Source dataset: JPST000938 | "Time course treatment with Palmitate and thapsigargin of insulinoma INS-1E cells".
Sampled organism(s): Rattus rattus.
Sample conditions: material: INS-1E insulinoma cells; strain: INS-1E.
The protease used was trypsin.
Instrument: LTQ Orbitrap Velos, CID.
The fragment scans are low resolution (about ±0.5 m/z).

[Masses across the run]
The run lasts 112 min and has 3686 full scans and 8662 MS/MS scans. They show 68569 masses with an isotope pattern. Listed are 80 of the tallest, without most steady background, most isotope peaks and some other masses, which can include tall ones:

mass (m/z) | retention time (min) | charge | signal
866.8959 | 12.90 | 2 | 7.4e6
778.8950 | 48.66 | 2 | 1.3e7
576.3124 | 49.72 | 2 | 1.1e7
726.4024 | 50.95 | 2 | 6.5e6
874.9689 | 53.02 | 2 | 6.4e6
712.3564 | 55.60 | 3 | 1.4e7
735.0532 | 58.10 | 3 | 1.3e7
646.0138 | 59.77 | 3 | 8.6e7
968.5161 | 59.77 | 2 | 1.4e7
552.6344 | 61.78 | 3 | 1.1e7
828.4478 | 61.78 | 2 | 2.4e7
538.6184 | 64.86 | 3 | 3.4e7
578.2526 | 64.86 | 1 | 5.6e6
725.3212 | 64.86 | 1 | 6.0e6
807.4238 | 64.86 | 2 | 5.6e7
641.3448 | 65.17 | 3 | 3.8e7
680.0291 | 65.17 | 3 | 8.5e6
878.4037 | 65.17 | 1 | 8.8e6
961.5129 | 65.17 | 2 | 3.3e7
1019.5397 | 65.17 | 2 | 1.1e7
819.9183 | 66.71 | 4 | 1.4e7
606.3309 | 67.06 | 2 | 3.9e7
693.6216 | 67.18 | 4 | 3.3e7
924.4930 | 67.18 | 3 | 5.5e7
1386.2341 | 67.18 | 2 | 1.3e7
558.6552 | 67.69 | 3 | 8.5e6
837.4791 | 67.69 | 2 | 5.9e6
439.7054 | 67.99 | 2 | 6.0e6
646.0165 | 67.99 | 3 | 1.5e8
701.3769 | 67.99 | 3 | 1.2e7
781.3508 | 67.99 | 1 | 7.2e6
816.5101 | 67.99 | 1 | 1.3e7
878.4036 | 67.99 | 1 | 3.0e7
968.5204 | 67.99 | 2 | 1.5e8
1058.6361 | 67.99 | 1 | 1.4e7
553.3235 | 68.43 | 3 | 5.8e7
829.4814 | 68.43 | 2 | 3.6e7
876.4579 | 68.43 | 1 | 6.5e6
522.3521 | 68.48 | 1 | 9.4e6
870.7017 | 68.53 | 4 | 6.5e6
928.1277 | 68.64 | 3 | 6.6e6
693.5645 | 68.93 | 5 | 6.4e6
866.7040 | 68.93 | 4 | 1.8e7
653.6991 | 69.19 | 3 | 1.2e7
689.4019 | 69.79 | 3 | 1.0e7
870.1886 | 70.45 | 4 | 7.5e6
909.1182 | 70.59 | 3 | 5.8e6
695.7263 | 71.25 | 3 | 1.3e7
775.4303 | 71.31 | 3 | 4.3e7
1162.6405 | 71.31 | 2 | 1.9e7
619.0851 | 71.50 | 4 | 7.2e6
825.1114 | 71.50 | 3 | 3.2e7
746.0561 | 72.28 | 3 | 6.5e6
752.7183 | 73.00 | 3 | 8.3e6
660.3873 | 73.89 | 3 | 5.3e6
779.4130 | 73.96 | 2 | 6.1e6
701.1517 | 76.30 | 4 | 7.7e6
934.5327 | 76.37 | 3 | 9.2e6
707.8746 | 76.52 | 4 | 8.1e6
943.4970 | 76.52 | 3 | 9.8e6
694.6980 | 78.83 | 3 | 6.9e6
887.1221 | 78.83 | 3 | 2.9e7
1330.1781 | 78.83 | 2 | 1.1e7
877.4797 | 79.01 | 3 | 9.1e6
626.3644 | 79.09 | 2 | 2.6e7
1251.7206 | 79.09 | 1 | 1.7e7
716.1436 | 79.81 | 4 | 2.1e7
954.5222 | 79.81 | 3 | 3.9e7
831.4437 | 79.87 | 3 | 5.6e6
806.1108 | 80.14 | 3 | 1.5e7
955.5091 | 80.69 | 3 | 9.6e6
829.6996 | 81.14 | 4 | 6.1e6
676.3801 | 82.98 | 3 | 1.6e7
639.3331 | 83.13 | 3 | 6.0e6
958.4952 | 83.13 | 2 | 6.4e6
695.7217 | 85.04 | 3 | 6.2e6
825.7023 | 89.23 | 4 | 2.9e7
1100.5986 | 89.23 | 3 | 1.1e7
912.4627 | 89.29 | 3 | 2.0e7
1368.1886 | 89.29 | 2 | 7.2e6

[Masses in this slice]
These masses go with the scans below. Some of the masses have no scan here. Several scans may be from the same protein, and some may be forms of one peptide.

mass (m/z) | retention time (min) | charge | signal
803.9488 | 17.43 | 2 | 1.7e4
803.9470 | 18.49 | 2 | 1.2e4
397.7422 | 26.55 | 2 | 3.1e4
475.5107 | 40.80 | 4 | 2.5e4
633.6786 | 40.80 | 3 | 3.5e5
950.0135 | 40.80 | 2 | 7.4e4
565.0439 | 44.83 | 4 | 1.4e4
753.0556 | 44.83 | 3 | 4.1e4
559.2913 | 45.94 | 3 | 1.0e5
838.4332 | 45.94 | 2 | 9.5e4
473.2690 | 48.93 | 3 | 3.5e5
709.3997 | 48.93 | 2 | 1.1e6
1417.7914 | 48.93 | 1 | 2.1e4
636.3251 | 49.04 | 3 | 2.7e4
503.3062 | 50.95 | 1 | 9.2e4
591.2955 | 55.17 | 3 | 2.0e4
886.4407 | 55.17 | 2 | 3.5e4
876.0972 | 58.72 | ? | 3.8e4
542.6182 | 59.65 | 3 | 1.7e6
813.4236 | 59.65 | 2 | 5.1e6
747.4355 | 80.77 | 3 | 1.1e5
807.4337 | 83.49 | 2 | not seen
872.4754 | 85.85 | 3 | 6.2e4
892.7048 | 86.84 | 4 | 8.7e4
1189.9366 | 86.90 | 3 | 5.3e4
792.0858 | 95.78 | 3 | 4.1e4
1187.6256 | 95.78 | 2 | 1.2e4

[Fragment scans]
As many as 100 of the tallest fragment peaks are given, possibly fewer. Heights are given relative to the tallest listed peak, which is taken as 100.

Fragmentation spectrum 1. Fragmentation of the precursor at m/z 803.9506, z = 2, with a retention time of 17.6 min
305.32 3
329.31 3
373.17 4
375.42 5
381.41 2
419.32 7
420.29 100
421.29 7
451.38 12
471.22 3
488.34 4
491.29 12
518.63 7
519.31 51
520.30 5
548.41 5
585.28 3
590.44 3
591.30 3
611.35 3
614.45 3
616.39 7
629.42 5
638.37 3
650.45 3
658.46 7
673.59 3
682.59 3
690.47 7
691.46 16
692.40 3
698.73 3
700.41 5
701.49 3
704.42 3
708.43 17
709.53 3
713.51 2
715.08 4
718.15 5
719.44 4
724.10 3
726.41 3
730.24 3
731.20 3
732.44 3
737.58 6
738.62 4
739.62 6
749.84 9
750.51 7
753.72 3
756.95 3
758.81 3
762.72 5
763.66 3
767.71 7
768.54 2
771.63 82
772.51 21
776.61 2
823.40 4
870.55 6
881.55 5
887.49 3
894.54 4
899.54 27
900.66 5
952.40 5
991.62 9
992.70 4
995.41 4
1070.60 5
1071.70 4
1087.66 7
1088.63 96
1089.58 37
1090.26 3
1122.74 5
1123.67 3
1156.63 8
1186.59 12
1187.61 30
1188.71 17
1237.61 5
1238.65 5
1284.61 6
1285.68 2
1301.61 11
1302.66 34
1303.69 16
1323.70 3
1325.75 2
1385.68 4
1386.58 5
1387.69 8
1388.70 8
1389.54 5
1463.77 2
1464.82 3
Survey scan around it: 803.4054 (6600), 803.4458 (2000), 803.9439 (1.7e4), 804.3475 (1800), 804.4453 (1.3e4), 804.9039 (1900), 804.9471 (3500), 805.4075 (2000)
Best hit: [iTRAQ8plex]-DVPPADQEK[iTRAQ8plex]
Conf.: confident
Peak assignments: b1 = 420.29, b1+i = 421.29, y1 = 451.38, a2 = 491.29, b2 = 519.31, b2+i = 520.30, b3 = 616.39, y3-H2O = 690.47, y3-NH3 = 691.46, y3-NH3+i = 692.40, y3 = 708.43, y3+i = 709.53, b4 = 713.51, y4 = 823.40, b6-H2O = 881.55, y5 = 894.54, b6 = 899.54, b6+i = 900.66, y6 = 991.62, y6+i = 992.70, y7-H2O = 1070.60, y7 = 1088.63, y7+i = 1089.58, b8 = 1156.63, y8 = 1187.61, y8+i = 1188.71

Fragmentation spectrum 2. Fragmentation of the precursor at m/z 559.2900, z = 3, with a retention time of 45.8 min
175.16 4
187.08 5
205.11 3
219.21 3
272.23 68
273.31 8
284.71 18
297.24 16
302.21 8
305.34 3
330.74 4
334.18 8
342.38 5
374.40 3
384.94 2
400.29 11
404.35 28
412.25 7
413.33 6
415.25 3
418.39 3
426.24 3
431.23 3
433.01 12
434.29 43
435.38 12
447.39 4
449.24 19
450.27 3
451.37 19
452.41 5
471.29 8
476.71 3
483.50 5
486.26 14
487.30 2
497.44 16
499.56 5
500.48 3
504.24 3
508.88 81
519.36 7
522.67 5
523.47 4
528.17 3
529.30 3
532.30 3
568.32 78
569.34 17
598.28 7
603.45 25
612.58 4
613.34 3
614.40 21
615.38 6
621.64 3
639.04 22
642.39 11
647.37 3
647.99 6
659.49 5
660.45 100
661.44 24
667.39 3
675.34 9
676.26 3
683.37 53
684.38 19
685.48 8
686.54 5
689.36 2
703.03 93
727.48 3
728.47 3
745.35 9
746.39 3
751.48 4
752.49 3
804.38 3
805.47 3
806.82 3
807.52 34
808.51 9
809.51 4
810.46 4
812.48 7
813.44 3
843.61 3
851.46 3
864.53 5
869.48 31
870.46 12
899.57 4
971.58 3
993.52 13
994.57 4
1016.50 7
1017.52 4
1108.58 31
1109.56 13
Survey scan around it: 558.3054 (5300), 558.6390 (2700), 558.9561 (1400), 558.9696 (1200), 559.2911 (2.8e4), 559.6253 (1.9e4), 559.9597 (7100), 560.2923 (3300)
Best hit: [iTRAQ8plex]-ELIM[Oxidation]GEDPAQPR
Conf.: confident
Peak assignments: y1 = 175.16, y2 = 272.23, y5(2+) = 284.71, y3 = 400.29, b4(2+) = 404.35, b5(2+) = 433.01, b1 = 434.29, y4 = 471.29, b6(2+) = 497.44, y9(2+) = 508.88, a2 = 519.36, y5 = 568.32, y5+i = 569.34, b8(2+) = 603.45, b9(2+) = 639.04, b3-H2O = 642.39, b3 = 660.45, b3+i = 661.44, y6 = 683.37, y6+i = 684.38, b10(2+) = 703.03, b4 = 807.52, b4+i = 808.51, y7 = 812.48, y7+i = 813.44, b5 = 864.53, y8 = 869.48, y8+i = 870.46, b6 = 993.52, b6+i = 994.57, y9 = 1016.50, y9+i = 1017.52, b7 = 1108.58, b7+i = 1109.56

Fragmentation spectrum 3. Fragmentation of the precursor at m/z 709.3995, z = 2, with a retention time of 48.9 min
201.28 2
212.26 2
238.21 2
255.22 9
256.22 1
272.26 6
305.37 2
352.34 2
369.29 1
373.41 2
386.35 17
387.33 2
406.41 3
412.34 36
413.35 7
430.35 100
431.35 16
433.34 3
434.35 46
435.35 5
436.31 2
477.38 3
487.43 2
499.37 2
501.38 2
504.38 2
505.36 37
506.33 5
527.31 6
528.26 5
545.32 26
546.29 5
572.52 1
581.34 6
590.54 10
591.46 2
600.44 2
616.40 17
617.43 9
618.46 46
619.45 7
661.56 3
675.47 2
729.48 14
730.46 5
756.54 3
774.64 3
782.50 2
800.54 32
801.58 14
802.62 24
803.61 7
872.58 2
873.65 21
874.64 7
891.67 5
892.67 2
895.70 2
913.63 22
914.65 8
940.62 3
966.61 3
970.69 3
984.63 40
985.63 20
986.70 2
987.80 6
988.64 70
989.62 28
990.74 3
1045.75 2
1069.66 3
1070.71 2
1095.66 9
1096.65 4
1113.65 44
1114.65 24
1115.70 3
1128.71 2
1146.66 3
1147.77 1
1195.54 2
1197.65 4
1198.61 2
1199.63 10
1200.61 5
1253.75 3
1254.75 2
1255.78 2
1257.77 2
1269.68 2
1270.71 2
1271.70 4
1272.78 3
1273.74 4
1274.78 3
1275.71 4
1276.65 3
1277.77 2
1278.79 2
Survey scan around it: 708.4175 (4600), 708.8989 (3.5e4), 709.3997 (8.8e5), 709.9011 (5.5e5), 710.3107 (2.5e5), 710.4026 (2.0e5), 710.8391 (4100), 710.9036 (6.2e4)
Best hit: [iTRAQ8plex]-EALALAN[Deamidated]GTPR
Conf.: confident
Peak assignments: y2-NH3 = 255.22, y2 = 272.26, a1 = 406.41, y4-H2O = 412.34, y4 = 430.35, y4+i = 431.35, b1 = 434.35, b1+i = 435.35, a2 = 477.38, b2-H2O = 487.43, b2 = 505.36, b2+i = 506.33, y5-H2O = 527.31, y5 = 545.32, y5+i = 546.29, a3 = 590.54, b3-H2O = 600.44, y6 = 616.40, y6+i = 617.43, b3 = 618.46, b3+i = 619.45, a4 = 661.56, y7 = 729.48, y7+i = 730.46, a5 = 774.64, y8-H2O = 782.50, y8 = 800.54, y8+i = 801.58, b5 = 802.62, b5+i = 803.61, b6 = 873.65, b6+i = 874.64, y9 = 913.63, y9+i = 914.65, y10-H2O = 966.61, b7-H2O = 970.69, y10 = 984.63, y10+i = 985.63, b7 = 988.64, b7+i = 989.62, b9-H2O = 1128.71, b9 = 1146.66, b9+i = 1147.77

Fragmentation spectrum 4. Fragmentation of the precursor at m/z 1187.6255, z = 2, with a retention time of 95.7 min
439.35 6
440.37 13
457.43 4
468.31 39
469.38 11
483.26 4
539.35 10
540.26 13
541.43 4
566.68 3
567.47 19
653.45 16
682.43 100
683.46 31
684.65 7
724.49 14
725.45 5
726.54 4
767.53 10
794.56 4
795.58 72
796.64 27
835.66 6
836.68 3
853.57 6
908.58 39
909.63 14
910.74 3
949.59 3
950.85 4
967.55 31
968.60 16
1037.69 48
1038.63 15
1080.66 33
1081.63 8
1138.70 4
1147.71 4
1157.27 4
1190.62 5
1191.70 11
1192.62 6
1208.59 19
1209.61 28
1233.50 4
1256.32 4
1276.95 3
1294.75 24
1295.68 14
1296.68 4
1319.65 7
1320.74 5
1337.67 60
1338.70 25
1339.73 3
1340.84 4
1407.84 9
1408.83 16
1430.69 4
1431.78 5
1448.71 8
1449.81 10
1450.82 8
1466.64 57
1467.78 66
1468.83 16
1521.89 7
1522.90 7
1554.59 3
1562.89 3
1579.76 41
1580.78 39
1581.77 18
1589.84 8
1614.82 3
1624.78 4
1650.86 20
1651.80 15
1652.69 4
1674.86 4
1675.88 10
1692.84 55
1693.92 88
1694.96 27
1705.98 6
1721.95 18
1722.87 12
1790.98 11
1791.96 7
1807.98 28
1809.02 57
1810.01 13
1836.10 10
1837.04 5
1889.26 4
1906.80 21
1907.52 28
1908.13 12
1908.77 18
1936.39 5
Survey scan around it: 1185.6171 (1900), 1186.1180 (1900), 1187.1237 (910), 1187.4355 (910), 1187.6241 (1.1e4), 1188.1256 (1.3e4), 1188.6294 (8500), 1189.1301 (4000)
Best hit: [iTRAQ8plex]-YVDLIEEQLNEALTTYR
Conf.: confident
Peak assignments: y3 = 439.35, a1 = 440.37, b1 = 468.31, b1+i = 469.38, a2 = 539.35, y4 = 540.26, y4+i = 541.43, b2 = 567.47, y5 = 653.45, b3 = 682.43, b3+i = 683.46, y6 = 724.49, y6+i = 725.45, a4 = 767.53, b4 = 795.58, b4+i = 796.64, y7 = 853.57, b5 = 908.58, b5+i = 909.63, y8-H2O = 949.59, y8 = 967.55, y8+i = 968.60, b6 = 1037.69, b6+i = 1038.63, y9 = 1080.66, y9+i = 1081.63, a7 = 1138.70, y10-H2O = 1190.62, y10-NH3 = 1191.70, y10-NH3+i = 1192.62, y10 = 1208.59, b8 = 1294.75, b8+i = 1295.68, y11-H2O = 1319.65, y11 = 1337.67, y11+i = 1338.70, b9 = 1407.84, y12-H2O = 1448.71, y12-NH3 = 1449.81, y12-NH3+i = 1450.82, y12 = 1466.64, b10 = 1521.89, b10+i = 1522.90, y13-NH3 = 1562.89, y13 = 1579.76, y13+i = 1580.78, b11 = 1650.86, b11+i = 1651.80, y14-H2O = 1674.86, y14-NH3 = 1675.88, y14 = 1692.84, b12 = 1721.95, b12+i = 1722.87, y15-NH3 = 1790.98, y15-NH3+i = 1791.96, y15 = 1807.98

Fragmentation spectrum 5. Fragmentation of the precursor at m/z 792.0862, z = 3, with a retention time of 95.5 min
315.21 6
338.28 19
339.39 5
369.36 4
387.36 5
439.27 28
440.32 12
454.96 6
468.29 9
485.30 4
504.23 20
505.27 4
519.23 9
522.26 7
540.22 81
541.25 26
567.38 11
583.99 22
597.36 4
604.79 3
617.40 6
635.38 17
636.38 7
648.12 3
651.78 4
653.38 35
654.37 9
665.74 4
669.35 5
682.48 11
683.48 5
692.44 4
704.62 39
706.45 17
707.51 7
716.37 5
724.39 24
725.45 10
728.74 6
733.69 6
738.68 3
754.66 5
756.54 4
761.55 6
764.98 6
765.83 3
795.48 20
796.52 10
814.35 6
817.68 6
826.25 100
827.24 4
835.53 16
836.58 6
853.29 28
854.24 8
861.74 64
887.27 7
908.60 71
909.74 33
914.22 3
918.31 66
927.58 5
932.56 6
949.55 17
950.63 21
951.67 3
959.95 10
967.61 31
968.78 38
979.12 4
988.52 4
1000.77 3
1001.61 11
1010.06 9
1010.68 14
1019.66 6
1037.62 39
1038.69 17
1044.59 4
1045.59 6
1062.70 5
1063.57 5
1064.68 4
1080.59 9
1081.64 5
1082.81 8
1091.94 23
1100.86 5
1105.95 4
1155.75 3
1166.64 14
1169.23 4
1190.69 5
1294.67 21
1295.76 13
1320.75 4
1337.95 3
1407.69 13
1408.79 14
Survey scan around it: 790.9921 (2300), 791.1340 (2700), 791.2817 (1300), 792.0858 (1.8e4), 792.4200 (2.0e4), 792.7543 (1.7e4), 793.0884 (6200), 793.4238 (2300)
The same neutral mass as scan 4, in a different charge state and at about the same time. Recurring here: that scan's b8, b9, y3, y4, y5, y6, y8 and y9.
Best hit: [iTRAQ8plex]-YVDLIEEQLNEALTTYR
Conf.: confident
Peak assignments: y2 = 338.28, y3 = 439.27, b1 = 468.29, y4-H2O = 522.26, y4 = 540.22, y4+i = 541.25, b2 = 567.38, b7(2+) = 583.99, y10(2+) = 604.79, y5-H2O = 635.38, y5 = 653.38, y11(2+) = 669.35, b3 = 682.48, b3+i = 683.48, b9(2+) = 704.62, y6-H2O = 706.45, y6-H2O+i = 707.51, y6 = 724.39, y6+i = 725.45, b10(2+) = 761.55, b4 = 795.48, b4+i = 796.52, b11(2+) = 826.25, y7-H2O = 835.53, y7-H2O+i = 836.58, b12(2+) = 861.74, b5 = 908.60, b5+i = 909.74, b13(2+) = 918.31, y8 = 967.61, b14(2+) = 968.78, b15-H2O(2+) = 1010.06, b6 = 1037.62, b6+i = 1038.69, y9 = 1080.59, y9+i = 1081.64, b7 = 1166.64, b8 = 1294.67, b8+i = 1295.76, b9 = 1407.69, b9+i = 1408.79

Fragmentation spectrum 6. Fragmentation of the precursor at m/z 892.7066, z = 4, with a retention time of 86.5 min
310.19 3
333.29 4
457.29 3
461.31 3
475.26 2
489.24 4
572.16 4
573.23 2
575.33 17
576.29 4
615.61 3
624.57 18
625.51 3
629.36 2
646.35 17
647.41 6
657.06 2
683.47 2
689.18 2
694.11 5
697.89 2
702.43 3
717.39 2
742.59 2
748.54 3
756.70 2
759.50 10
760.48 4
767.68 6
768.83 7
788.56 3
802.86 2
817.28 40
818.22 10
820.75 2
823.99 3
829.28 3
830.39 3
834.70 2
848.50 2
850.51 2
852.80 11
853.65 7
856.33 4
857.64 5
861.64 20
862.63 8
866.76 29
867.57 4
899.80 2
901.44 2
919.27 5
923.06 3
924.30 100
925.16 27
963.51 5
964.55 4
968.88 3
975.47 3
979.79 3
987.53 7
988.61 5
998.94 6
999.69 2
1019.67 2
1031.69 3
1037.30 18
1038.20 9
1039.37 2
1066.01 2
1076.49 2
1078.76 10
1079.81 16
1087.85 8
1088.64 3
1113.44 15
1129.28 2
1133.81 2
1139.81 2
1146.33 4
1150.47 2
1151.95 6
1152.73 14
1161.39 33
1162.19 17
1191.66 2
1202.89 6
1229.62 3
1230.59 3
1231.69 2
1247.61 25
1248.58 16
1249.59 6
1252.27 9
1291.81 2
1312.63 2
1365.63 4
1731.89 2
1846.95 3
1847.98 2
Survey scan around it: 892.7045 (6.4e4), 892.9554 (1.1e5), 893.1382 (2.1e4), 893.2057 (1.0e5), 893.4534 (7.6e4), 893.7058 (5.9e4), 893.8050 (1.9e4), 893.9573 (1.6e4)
Best hit: [iTRAQ8plex]-GLEILAERAEM[Oxidation]VVDPETM[Oxidation]PYLDIANQTGR
Conf.: confident
Peak assignments: y3 = 333.29, b2-H2O = 457.29, y4 = 461.31, b2 = 475.26, y5 = 575.33, y11(2+) = 624.57, y6 = 646.35, y6+i = 647.41, y12(2+) = 697.89, b4 = 717.39, y7 = 759.50, y7+i = 760.48, b12(2+) = 817.28, y15-H2O(2+) or y15-NH3(2+) = 852.80, y15(2+) = 861.64, b13(2+) = 866.76, b14(2+) = 924.30, y9 = 987.53, y9+i = 988.61, b16(2+) = 1037.30, b17-H2O(2+) = 1078.76, b18(2+) = 1161.39, y21(2+) = 1191.66, y11-H2O = 1229.62, y11-NH3 = 1230.59, y11-NH3+i = 1231.69, y11 = 1247.61, y11+i = 1248.58, b13 = 1731.89, b14 = 1846.95, b14+i = 1847.98

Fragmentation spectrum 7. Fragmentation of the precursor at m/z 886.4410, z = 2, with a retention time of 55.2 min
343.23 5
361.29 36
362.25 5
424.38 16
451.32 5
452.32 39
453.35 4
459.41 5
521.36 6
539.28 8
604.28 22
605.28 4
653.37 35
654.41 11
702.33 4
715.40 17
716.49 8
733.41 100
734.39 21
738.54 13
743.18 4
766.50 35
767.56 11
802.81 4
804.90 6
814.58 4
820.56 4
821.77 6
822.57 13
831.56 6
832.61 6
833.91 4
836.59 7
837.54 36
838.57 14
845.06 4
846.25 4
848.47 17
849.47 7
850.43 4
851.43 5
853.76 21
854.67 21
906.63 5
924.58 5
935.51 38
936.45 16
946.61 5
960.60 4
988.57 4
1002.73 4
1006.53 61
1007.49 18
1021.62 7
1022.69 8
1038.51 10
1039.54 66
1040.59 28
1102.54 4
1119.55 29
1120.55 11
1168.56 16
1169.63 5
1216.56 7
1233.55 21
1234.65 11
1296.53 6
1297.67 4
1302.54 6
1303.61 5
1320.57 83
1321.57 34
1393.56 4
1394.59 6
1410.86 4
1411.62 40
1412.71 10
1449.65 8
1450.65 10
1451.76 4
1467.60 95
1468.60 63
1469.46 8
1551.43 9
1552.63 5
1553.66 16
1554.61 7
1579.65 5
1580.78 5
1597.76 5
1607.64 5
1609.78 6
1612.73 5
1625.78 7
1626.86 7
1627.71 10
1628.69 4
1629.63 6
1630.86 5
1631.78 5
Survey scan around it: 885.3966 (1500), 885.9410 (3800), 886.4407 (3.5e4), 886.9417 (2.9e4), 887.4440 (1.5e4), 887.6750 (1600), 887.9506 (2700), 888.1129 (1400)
Best hit: [iTRAQ8plex]-FSNLASDEQDSVR
Conf.: confident
Peak assignments: y3-H2O = 343.23, y3 = 361.29, y3+i = 362.25, a1 = 424.38, b1 = 452.32, b1+i = 453.35, b2-H2O = 521.36, b2 = 539.28, y5 = 604.28, y5+i = 605.28, b3 = 653.37, b3+i = 654.41, y6-H2O = 715.40, y6-H2O+i = 716.49, y6 = 733.41, y6+i = 734.39, a4 = 738.54, b4 = 766.50, b4+i = 767.56, b5-NH3 = 820.56, b5 = 837.54, b5+i = 838.57, y7 = 848.47, y7+i = 849.47, b6-H2O = 906.63, b6 = 924.58, y8 = 935.51, y8+i = 936.45, y9 = 1006.53, y9+i = 1007.49, b7-H2O = 1021.62, b7 = 1039.54, b7+i = 1040.59, y10-NH3 = 1102.54, y10 = 1119.55, y10+i = 1120.55, b8 = 1168.56, b8+i = 1169.63, y11-NH3 = 1216.56, y11 = 1233.55, y11+i = 1234.65, b9 = 1296.53, b9+i = 1297.67, y12-H2O = 1302.54, y12 = 1320.57, y12+i = 1321.57, b10-NH3 = 1394.59, b10 = 1411.62, b10+i = 1412.71, b12 = 1597.76

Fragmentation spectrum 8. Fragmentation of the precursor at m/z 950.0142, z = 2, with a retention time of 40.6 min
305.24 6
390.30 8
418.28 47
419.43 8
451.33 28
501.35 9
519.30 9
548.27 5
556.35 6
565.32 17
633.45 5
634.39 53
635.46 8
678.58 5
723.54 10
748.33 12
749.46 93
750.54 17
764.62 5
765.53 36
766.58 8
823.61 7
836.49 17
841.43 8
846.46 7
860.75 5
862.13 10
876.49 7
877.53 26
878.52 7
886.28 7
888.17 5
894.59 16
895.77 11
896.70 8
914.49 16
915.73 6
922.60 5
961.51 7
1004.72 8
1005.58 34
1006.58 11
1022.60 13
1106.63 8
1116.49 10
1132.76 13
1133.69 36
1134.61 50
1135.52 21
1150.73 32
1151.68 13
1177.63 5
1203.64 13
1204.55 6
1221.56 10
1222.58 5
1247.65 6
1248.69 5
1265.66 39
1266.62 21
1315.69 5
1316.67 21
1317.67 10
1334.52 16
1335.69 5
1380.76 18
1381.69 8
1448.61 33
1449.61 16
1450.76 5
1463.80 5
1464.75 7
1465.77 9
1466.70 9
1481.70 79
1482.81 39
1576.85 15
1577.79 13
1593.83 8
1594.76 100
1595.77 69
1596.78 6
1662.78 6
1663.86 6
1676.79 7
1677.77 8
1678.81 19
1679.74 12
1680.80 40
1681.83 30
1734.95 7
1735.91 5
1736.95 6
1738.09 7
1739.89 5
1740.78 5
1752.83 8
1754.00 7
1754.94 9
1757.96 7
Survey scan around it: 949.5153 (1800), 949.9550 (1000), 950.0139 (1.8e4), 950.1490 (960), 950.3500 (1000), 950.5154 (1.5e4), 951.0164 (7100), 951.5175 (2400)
Best hit: [iTRAQ8plex]-ITDDQQESLNK[iTRAQ8plex]
Conf.: confident
Peak assignments: a1 = 390.30, b1 = 418.28, b1+i = 419.43, y1 = 451.33, b2-H2O = 501.35, b2 = 519.30, y2 = 565.32, y8(2+) = 633.45, b3 = 634.39, b3+i = 635.46, y3 = 678.58, b4 = 749.46, b4+i = 750.54, y4 = 765.53, y4+i = 766.58, y5-H2O = 876.49, b5 = 877.53, b5+i = 878.52, y5 = 894.59, y5+i = 895.77, y6-H2O = 1004.72, b6 = 1005.58, b6+i = 1006.58, y6 = 1022.60, a7 = 1106.63, y7-H2O = 1132.76, y7-NH3 = 1133.69, b7 = 1134.61, b7+i = 1135.52, y7 = 1150.73, y7+i = 1151.68, b8-H2O = 1203.64, b8 = 1221.56, b8+i = 1222.58, y8-H2O = 1247.65, y8 = 1265.66, y8+i = 1266.62, b9-H2O = 1316.67, y9 = 1380.76, y9+i = 1381.69, y10-H2O = 1463.80, y10-NH3 = 1464.75, y10 = 1481.70, y10+i = 1482.81

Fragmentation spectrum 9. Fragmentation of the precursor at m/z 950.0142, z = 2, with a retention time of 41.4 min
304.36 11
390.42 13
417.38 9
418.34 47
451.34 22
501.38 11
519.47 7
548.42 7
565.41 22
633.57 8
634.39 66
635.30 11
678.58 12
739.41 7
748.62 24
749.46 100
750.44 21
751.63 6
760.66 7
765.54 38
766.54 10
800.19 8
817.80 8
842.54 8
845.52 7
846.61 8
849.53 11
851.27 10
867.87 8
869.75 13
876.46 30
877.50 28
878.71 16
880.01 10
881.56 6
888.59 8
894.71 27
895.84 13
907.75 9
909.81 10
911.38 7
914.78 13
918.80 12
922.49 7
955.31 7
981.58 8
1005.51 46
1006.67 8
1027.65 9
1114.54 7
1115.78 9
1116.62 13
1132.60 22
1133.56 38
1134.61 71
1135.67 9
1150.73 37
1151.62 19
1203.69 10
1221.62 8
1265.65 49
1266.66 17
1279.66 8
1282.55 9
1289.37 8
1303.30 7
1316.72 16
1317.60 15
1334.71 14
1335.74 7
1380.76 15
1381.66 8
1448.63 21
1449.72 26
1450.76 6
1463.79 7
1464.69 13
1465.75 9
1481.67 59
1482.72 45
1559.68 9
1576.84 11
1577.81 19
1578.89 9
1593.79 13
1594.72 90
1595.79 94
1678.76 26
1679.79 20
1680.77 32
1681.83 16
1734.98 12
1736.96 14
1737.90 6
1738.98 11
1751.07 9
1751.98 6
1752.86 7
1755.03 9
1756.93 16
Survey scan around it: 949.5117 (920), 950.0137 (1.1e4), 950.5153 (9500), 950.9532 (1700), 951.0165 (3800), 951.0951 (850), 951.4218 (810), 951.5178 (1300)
The same precursor as scan 8. The peaks in common include that scan's y2, y3, y4, y7, y8, y8(2+), y9 and y10.
Best hit: [iTRAQ8plex]-ITDDQQESLNK[iTRAQ8plex]
Conf.: confident
Peak assignments: a1 = 390.42, b1 = 418.34, y1 = 451.34, b2-H2O = 501.38, b2 = 519.47, y2-NH3 = 548.42, y2 = 565.41, y8(2+) = 633.57, b3 = 634.39, b3+i = 635.30, y3 = 678.58, b4 = 749.46, b4+i = 750.44, y4 = 765.54, y4+i = 766.54, a5 = 849.53, b6 = 1005.51, b6+i = 1006.67, b7-H2O = 1116.62, b7 = 1134.61, b7+i = 1135.67, y7 = 1150.73, y7+i = 1151.62, b8-H2O = 1203.69, b8 = 1221.62, y8 = 1265.65, y8+i = 1266.66, b9-H2O = 1316.72, b9-H2O+i = 1317.60, b9 = 1334.71, b9+i = 1335.74, y9 = 1380.76, y9+i = 1381.66, b10 = 1448.63, y10-H2O = 1463.79, y10 = 1481.67, y10+i = 1482.72

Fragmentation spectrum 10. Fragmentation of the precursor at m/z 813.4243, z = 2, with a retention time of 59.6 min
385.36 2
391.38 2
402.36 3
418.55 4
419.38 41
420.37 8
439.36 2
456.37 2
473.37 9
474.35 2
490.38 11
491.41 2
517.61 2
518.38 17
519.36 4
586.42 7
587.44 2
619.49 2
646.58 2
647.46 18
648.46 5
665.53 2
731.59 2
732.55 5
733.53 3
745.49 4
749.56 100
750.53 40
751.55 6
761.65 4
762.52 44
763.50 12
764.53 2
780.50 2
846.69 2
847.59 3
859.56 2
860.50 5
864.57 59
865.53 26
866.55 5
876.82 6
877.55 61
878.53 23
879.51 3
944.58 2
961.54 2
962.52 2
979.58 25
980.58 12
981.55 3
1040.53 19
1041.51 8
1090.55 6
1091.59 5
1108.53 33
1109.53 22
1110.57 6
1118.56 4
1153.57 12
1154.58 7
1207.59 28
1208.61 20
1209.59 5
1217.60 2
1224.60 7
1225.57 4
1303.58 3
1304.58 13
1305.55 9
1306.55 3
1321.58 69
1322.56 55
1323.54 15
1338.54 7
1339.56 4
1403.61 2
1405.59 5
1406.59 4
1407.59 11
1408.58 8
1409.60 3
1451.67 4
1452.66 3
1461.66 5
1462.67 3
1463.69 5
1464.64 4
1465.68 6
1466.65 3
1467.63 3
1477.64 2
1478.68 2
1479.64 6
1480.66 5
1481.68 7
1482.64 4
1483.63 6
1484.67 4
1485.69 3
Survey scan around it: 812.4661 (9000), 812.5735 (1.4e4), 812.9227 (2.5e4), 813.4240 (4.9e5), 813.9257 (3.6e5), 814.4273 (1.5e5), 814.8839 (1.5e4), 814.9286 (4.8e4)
Best hit: [iTRAQ8plex]-NVEDDYIANLR
Conf.: confident
Peak assignments: y3-NH3 = 385.36, a1 = 391.38, y3 = 402.36, b1 = 419.38, b1+i = 420.37, y4-NH3 = 456.37, y4 = 473.37, y4+i = 474.35, a2 = 490.38, b2 = 518.38, b2+i = 519.36, y5 = 586.42, y5+i = 587.44, a3 = 619.49, b3 = 647.46, b3+i = 648.46, y6-NH3 = 732.55, y6-NH3+i = 733.53, b4-NH3 = 745.49, y6 = 749.56, y6+i = 750.53, b4 = 762.52, b4+i = 763.50, y7-NH3 = 847.59, b5-H2O = 859.56, b5-NH3 = 860.50, y7 = 864.57, y7+i = 865.53, b5 = 877.55, b5+i = 878.53, y8-H2O = 961.54, y8-NH3 = 962.52, y8 = 979.58, y8+i = 980.58, b6 = 1040.53, b6+i = 1041.51, y9-H2O = 1090.55, y9 = 1108.53, y9+i = 1109.53, b7 = 1153.57, b7+i = 1154.58, y10 = 1207.59, y10+i = 1208.61, b8 = 1224.60, b8+i = 1225.57

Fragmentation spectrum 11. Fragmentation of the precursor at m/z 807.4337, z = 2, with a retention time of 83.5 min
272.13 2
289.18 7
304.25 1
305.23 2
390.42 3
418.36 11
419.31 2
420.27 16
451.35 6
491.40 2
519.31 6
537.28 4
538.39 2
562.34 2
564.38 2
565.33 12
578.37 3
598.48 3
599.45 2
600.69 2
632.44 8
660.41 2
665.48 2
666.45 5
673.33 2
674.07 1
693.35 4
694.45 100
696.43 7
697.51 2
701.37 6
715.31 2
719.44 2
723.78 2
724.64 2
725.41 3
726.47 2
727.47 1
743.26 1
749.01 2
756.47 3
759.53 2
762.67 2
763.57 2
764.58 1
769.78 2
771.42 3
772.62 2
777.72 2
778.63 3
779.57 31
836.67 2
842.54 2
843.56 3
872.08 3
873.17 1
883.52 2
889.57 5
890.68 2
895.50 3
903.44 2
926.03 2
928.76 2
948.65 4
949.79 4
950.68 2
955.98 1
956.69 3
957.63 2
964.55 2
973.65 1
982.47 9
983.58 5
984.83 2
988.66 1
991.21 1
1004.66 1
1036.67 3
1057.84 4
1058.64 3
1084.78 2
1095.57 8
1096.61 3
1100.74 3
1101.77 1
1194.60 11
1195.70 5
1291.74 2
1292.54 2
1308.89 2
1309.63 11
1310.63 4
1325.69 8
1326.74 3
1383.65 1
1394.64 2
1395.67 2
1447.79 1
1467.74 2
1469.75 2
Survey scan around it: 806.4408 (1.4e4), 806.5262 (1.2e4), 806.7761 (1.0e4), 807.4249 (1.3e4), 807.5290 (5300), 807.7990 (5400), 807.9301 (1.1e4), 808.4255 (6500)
Best hit: [iTRAQ8plex]-WSFQELGSLSR
Conf.: fairly confident
Peak assignments: b1 = 491.40, y5 = 519.31, b2 = 578.37, y6 = 632.44, b3 = 725.41, y8 = 889.57, y8+i = 890.68, b5 = 982.47, b5+i = 983.58, y9 = 1036.67, b6 = 1095.57, b6+i = 1096.61

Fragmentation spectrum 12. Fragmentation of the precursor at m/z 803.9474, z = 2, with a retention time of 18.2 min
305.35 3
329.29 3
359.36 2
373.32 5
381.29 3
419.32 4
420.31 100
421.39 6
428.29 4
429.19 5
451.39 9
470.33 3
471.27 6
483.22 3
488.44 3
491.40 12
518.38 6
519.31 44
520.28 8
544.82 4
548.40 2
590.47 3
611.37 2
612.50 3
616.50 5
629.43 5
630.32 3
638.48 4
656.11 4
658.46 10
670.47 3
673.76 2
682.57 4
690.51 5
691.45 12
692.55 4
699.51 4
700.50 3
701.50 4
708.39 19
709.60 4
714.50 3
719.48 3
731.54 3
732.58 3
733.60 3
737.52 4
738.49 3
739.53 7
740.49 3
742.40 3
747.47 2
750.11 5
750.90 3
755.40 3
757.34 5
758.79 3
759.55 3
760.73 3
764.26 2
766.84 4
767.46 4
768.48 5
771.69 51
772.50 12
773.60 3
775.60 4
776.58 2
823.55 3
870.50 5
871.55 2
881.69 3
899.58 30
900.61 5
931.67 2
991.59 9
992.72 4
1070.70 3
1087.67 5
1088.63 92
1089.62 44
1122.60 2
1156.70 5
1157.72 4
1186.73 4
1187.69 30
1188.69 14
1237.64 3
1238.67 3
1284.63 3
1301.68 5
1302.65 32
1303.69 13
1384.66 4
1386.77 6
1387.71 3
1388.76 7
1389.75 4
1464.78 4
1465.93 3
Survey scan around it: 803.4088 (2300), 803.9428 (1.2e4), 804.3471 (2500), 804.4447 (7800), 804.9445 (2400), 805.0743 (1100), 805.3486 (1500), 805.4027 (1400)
Same precursor as scan 1. Recurring here: that scan's b6, b8, y1, y3, y4, y6, y7 and y8.
Best hit: [iTRAQ8plex]-DVPPADQEK[iTRAQ8plex]
Conf.: confident
Peak assignments: b1 = 420.31, b1+i = 421.39, y1 = 451.39, a2 = 491.40, b2 = 519.31, b2+i = 520.28, b3 = 616.50, y3-H2O = 690.51, y3-NH3 = 691.45, y3-NH3+i = 692.55, y3 = 708.39, y4 = 823.55, b6 = 899.58, b6+i = 900.61, y6 = 991.59, y6+i = 992.72, y7-H2O = 1070.70, y7 = 1088.63, y7+i = 1089.62, b8 = 1156.70, b8+i = 1157.72, y8 = 1187.69, y8+i = 1188.69

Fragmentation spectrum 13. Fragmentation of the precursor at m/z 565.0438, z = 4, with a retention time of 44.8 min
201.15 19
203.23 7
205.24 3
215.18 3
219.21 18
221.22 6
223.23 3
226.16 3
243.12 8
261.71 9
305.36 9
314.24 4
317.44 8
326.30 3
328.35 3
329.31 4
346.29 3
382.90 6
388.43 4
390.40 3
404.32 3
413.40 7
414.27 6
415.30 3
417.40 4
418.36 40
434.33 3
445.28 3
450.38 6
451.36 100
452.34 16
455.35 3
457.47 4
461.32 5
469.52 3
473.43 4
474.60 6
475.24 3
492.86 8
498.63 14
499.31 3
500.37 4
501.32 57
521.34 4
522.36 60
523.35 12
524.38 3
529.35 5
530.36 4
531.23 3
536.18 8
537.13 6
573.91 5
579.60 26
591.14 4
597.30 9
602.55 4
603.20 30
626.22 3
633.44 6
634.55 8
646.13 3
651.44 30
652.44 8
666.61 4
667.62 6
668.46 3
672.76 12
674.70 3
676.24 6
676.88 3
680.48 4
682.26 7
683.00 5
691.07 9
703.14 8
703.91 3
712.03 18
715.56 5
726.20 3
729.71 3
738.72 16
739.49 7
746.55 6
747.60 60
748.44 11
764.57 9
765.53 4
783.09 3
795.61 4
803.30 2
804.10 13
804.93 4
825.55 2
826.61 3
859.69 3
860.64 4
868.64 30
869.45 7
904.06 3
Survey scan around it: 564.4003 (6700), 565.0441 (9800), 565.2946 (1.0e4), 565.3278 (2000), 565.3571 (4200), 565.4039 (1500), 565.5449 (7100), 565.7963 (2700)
Best hit: [Acetyl]-AENGDNEK[iTRAQ8plex]M[Oxidation]AALEAK[iTRAQ8plex]
Conf.: confident
Peak assignments: b2 = 243.12, y2(2+) = 261.71, y5(2+) = 418.36, y1 = 451.36, y1+i = 452.34, y2 = 522.36, y2+i = 523.35, b5 = 529.35, b8(2+) = 603.20, y12(3+) or y3-NH3 = 634.55, y3 = 651.44, y3+i = 652.44, y13(3+) = 672.76, b10(2+) = 712.03, b11-H2O(2+) or b11-NH3(2+) = 738.72, b11(2+) = 747.60, y4 = 764.57, y4+i = 765.53, b12(2+) = 804.10, b13(2+) = 868.64

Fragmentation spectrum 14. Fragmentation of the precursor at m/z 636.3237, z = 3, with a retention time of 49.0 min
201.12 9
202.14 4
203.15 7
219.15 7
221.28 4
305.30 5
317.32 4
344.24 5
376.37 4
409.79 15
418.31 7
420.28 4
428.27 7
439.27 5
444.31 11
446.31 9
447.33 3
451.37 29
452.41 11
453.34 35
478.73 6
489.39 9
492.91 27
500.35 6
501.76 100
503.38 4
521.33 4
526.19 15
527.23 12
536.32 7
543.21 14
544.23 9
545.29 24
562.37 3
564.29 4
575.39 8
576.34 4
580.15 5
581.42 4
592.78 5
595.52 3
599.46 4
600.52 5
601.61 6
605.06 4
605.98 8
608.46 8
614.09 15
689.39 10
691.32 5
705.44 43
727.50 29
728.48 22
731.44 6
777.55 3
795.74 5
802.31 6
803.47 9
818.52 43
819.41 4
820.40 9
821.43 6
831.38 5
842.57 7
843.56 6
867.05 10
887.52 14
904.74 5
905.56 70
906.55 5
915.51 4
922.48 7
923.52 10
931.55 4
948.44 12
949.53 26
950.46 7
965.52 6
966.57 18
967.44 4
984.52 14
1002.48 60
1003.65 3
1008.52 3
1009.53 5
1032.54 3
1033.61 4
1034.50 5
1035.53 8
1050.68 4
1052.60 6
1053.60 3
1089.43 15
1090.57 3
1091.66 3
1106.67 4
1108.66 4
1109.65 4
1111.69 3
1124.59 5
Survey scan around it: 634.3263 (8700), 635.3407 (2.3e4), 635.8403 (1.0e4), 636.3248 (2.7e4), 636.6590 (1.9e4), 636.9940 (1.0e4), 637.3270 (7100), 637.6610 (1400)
Best hit: unknown

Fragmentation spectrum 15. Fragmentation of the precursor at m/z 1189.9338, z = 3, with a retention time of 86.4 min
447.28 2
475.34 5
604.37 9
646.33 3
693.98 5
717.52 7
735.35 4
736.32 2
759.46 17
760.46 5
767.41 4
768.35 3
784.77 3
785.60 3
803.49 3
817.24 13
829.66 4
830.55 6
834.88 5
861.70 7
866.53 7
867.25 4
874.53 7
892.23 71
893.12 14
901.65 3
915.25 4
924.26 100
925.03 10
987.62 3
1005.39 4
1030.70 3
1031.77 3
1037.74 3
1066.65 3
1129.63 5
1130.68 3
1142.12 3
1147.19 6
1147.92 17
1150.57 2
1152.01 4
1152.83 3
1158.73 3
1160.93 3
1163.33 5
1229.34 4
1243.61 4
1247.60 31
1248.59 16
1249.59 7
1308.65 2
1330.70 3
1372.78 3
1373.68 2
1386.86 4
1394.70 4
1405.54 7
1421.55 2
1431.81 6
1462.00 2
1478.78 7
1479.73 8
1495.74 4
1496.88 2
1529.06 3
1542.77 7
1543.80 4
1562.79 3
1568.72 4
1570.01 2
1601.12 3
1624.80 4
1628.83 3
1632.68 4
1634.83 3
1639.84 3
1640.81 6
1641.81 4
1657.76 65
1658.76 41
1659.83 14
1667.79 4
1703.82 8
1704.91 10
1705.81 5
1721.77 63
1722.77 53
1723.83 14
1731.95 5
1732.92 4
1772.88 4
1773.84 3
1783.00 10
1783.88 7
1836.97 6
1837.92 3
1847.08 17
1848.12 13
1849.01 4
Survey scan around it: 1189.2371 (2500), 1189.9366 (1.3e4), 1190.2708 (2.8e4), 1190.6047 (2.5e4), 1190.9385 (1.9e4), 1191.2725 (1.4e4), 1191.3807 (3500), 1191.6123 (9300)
The same neutral mass as scan 6, at another charge and at about the same time. The peaks in common include that scan's b12(2+), b13, b14, b14(2+), y6, y7, y9 and y11.
Best hit: [iTRAQ8plex]-GLEILAERAEM[Oxidation]VVDPETM[Oxidation]PYLDIANQTGR
Conf.: confident
Peak assignments: a2 = 447.28, b2 = 475.34, b3 = 604.37, y6 = 646.33, b4 = 717.52, y7 = 759.46, y7+i = 760.46, b12(2+) = 817.24, b5 = 830.55, y8 = 874.53, b6 = 901.65, b14(2+) = 924.26, y9 = 987.62, b7 = 1030.70, y20-NH3(2+) = 1147.92, y10 = 1150.57, y11 = 1247.60, y11+i = 1248.59, b10 = 1386.86, y12 = 1394.70, b23(2+) = 1462.00, y13 = 1495.74, y13+i = 1496.88, y14 = 1624.80, y15-NH3 = 1704.91, y15-NH3+i = 1705.81, y15 = 1721.77, y15+i = 1722.77, b13 = 1731.95, b13+i = 1732.92, y16 = 1836.97, y16+i = 1837.92, b14 = 1847.08, b14+i = 1848.12

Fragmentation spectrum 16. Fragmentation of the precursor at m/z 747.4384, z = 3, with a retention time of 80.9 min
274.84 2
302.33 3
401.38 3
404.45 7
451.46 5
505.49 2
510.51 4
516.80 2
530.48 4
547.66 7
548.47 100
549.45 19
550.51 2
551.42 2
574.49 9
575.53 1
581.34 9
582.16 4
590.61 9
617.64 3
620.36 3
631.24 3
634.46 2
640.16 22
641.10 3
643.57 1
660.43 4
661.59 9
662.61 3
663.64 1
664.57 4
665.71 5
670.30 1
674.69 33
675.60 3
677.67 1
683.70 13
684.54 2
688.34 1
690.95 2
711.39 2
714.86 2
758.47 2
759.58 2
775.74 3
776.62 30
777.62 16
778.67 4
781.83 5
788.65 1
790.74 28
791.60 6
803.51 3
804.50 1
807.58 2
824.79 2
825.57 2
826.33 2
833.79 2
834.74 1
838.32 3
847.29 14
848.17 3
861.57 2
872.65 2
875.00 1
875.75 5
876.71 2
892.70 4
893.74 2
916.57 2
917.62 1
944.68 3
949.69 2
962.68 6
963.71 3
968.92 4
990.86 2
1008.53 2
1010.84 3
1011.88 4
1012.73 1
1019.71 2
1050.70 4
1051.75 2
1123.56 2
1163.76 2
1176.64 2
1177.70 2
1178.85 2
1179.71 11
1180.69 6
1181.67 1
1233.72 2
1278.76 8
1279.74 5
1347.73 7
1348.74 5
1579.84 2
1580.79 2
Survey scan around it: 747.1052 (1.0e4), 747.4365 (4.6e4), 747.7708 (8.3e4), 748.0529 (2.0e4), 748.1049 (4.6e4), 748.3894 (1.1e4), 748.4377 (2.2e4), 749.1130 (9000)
Best hit: [iTRAQ8plex]-VFLLDGTEVSVDLPK[iTRAQ8plex]
Conf.: confident
Peak assignments: b1 = 404.45, y1 = 451.46, y2-H2O = 530.48, y2 = 548.47, y2+i = 549.45, b8-H2O(2+) = 581.34, b8(2+) = 590.61, b9(2+) = 640.16, y3 = 661.59, y3+i = 662.61, b3 = 664.57, b10-H2O(2+) or y10(2+) = 674.69, b10(2+) = 683.70, y4 = 776.62, b12(2+) = 790.74, b13(2+) = 847.29, y5 = 875.75, y5+i = 876.71, b5 = 892.70, b5+i = 893.74, y6-H2O = 944.68, b6 = 949.69, y6 = 962.68, y6+i = 963.71, b7 = 1050.70, b7+i = 1051.75, b8 = 1179.71, b8+i = 1180.69, b9 = 1278.76, b9+i = 1279.74, b12 = 1579.84, b12+i = 1580.79

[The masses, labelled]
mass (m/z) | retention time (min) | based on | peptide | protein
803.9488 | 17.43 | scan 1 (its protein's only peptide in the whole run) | [iTRAQ8plex]-DVPPADQEK[iTRAQ8plex] | Ppp2r5c (rests on one peptide)
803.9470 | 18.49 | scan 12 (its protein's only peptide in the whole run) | [iTRAQ8plex]-DVPPADQEK[iTRAQ8plex] | Ppp2r5c (rests on one peptide)
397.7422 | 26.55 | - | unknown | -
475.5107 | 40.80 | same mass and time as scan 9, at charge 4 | [iTRAQ8plex]-ITDDQQESLNK[iTRAQ8plex] | Ssb
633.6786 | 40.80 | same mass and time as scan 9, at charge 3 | [iTRAQ8plex]-ITDDQQESLNK[iTRAQ8plex] | Ssb
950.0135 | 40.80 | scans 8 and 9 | [iTRAQ8plex]-ITDDQQESLNK[iTRAQ8plex] | Ssb
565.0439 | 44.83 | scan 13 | [Acetyl]-AENGDNEK[iTRAQ8plex]M[Oxidation]AALEAK[iTRAQ8plex] | Ssb
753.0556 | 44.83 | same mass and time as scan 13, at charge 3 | [Acetyl]-AENGDNEK[iTRAQ8plex]M[Oxidation]AALEAK[iTRAQ8plex] | Ssb
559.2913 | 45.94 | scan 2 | [iTRAQ8plex]-ELIM[Oxidation]GEDPAQPR | Chd3
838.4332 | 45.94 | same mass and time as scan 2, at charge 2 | [iTRAQ8plex]-ELIM[Oxidation]GEDPAQPR | Chd3
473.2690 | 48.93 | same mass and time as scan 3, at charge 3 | [iTRAQ8plex]-EALALAN[Deamidated]GTPR | Aldh16a1
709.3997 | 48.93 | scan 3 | [iTRAQ8plex]-EALALAN[Deamidated]GTPR | Aldh16a1
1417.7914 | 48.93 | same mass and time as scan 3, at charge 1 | [iTRAQ8plex]-EALALAN[Deamidated]GTPR | Aldh16a1
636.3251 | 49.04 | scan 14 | unknown | -
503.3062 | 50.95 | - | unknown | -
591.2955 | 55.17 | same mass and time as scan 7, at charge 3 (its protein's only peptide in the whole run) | [iTRAQ8plex]-FSNLASDEQDSVR | Ppp2r1a (rests on one peptide)
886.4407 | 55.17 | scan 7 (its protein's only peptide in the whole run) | [iTRAQ8plex]-FSNLASDEQDSVR | Ppp2r1a (rests on one peptide)
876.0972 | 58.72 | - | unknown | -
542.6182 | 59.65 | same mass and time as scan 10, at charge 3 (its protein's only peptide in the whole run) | [iTRAQ8plex]-NVEDDYIANLR | Dnajb12 (rests on one peptide)
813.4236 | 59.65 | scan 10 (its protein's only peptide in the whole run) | [iTRAQ8plex]-NVEDDYIANLR | Dnajb12 (rests on one peptide)
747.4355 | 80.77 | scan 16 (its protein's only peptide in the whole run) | [iTRAQ8plex]-VFLLDGTEVSVDLPK[iTRAQ8plex] | Epb41l4b (rests on one peptide)
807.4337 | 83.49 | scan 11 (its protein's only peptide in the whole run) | [iTRAQ8plex]-WSFQELGSLSR | Acsm4 (rests on one peptide)
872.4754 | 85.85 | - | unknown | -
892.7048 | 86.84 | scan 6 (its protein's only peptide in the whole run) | [iTRAQ8plex]-GLEILAERAEM[Oxidation]VVDPETM[Oxidation]PYLDIANQTGR | Nub1 (rests on one peptide)
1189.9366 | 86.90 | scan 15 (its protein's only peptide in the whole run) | [iTRAQ8plex]-GLEILAERAEM[Oxidation]VVDPETM[Oxidation]PYLDIANQTGR | Nub1 (rests on one peptide)
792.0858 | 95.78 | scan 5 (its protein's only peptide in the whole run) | [iTRAQ8plex]-YVDLIEEQLNEALTTYR | Rictor (rests on one peptide)
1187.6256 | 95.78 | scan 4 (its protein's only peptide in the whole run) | [iTRAQ8plex]-YVDLIEEQLNEALTTYR | Rictor (rests on one peptide)

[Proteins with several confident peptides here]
- Scans 8, 9 and 13: 2 peptides of Lupus La protein homolog (Ssb, P38656, Rattus norvegicus). These scans cover residues 2-16 and 317-327 of its 415 residues.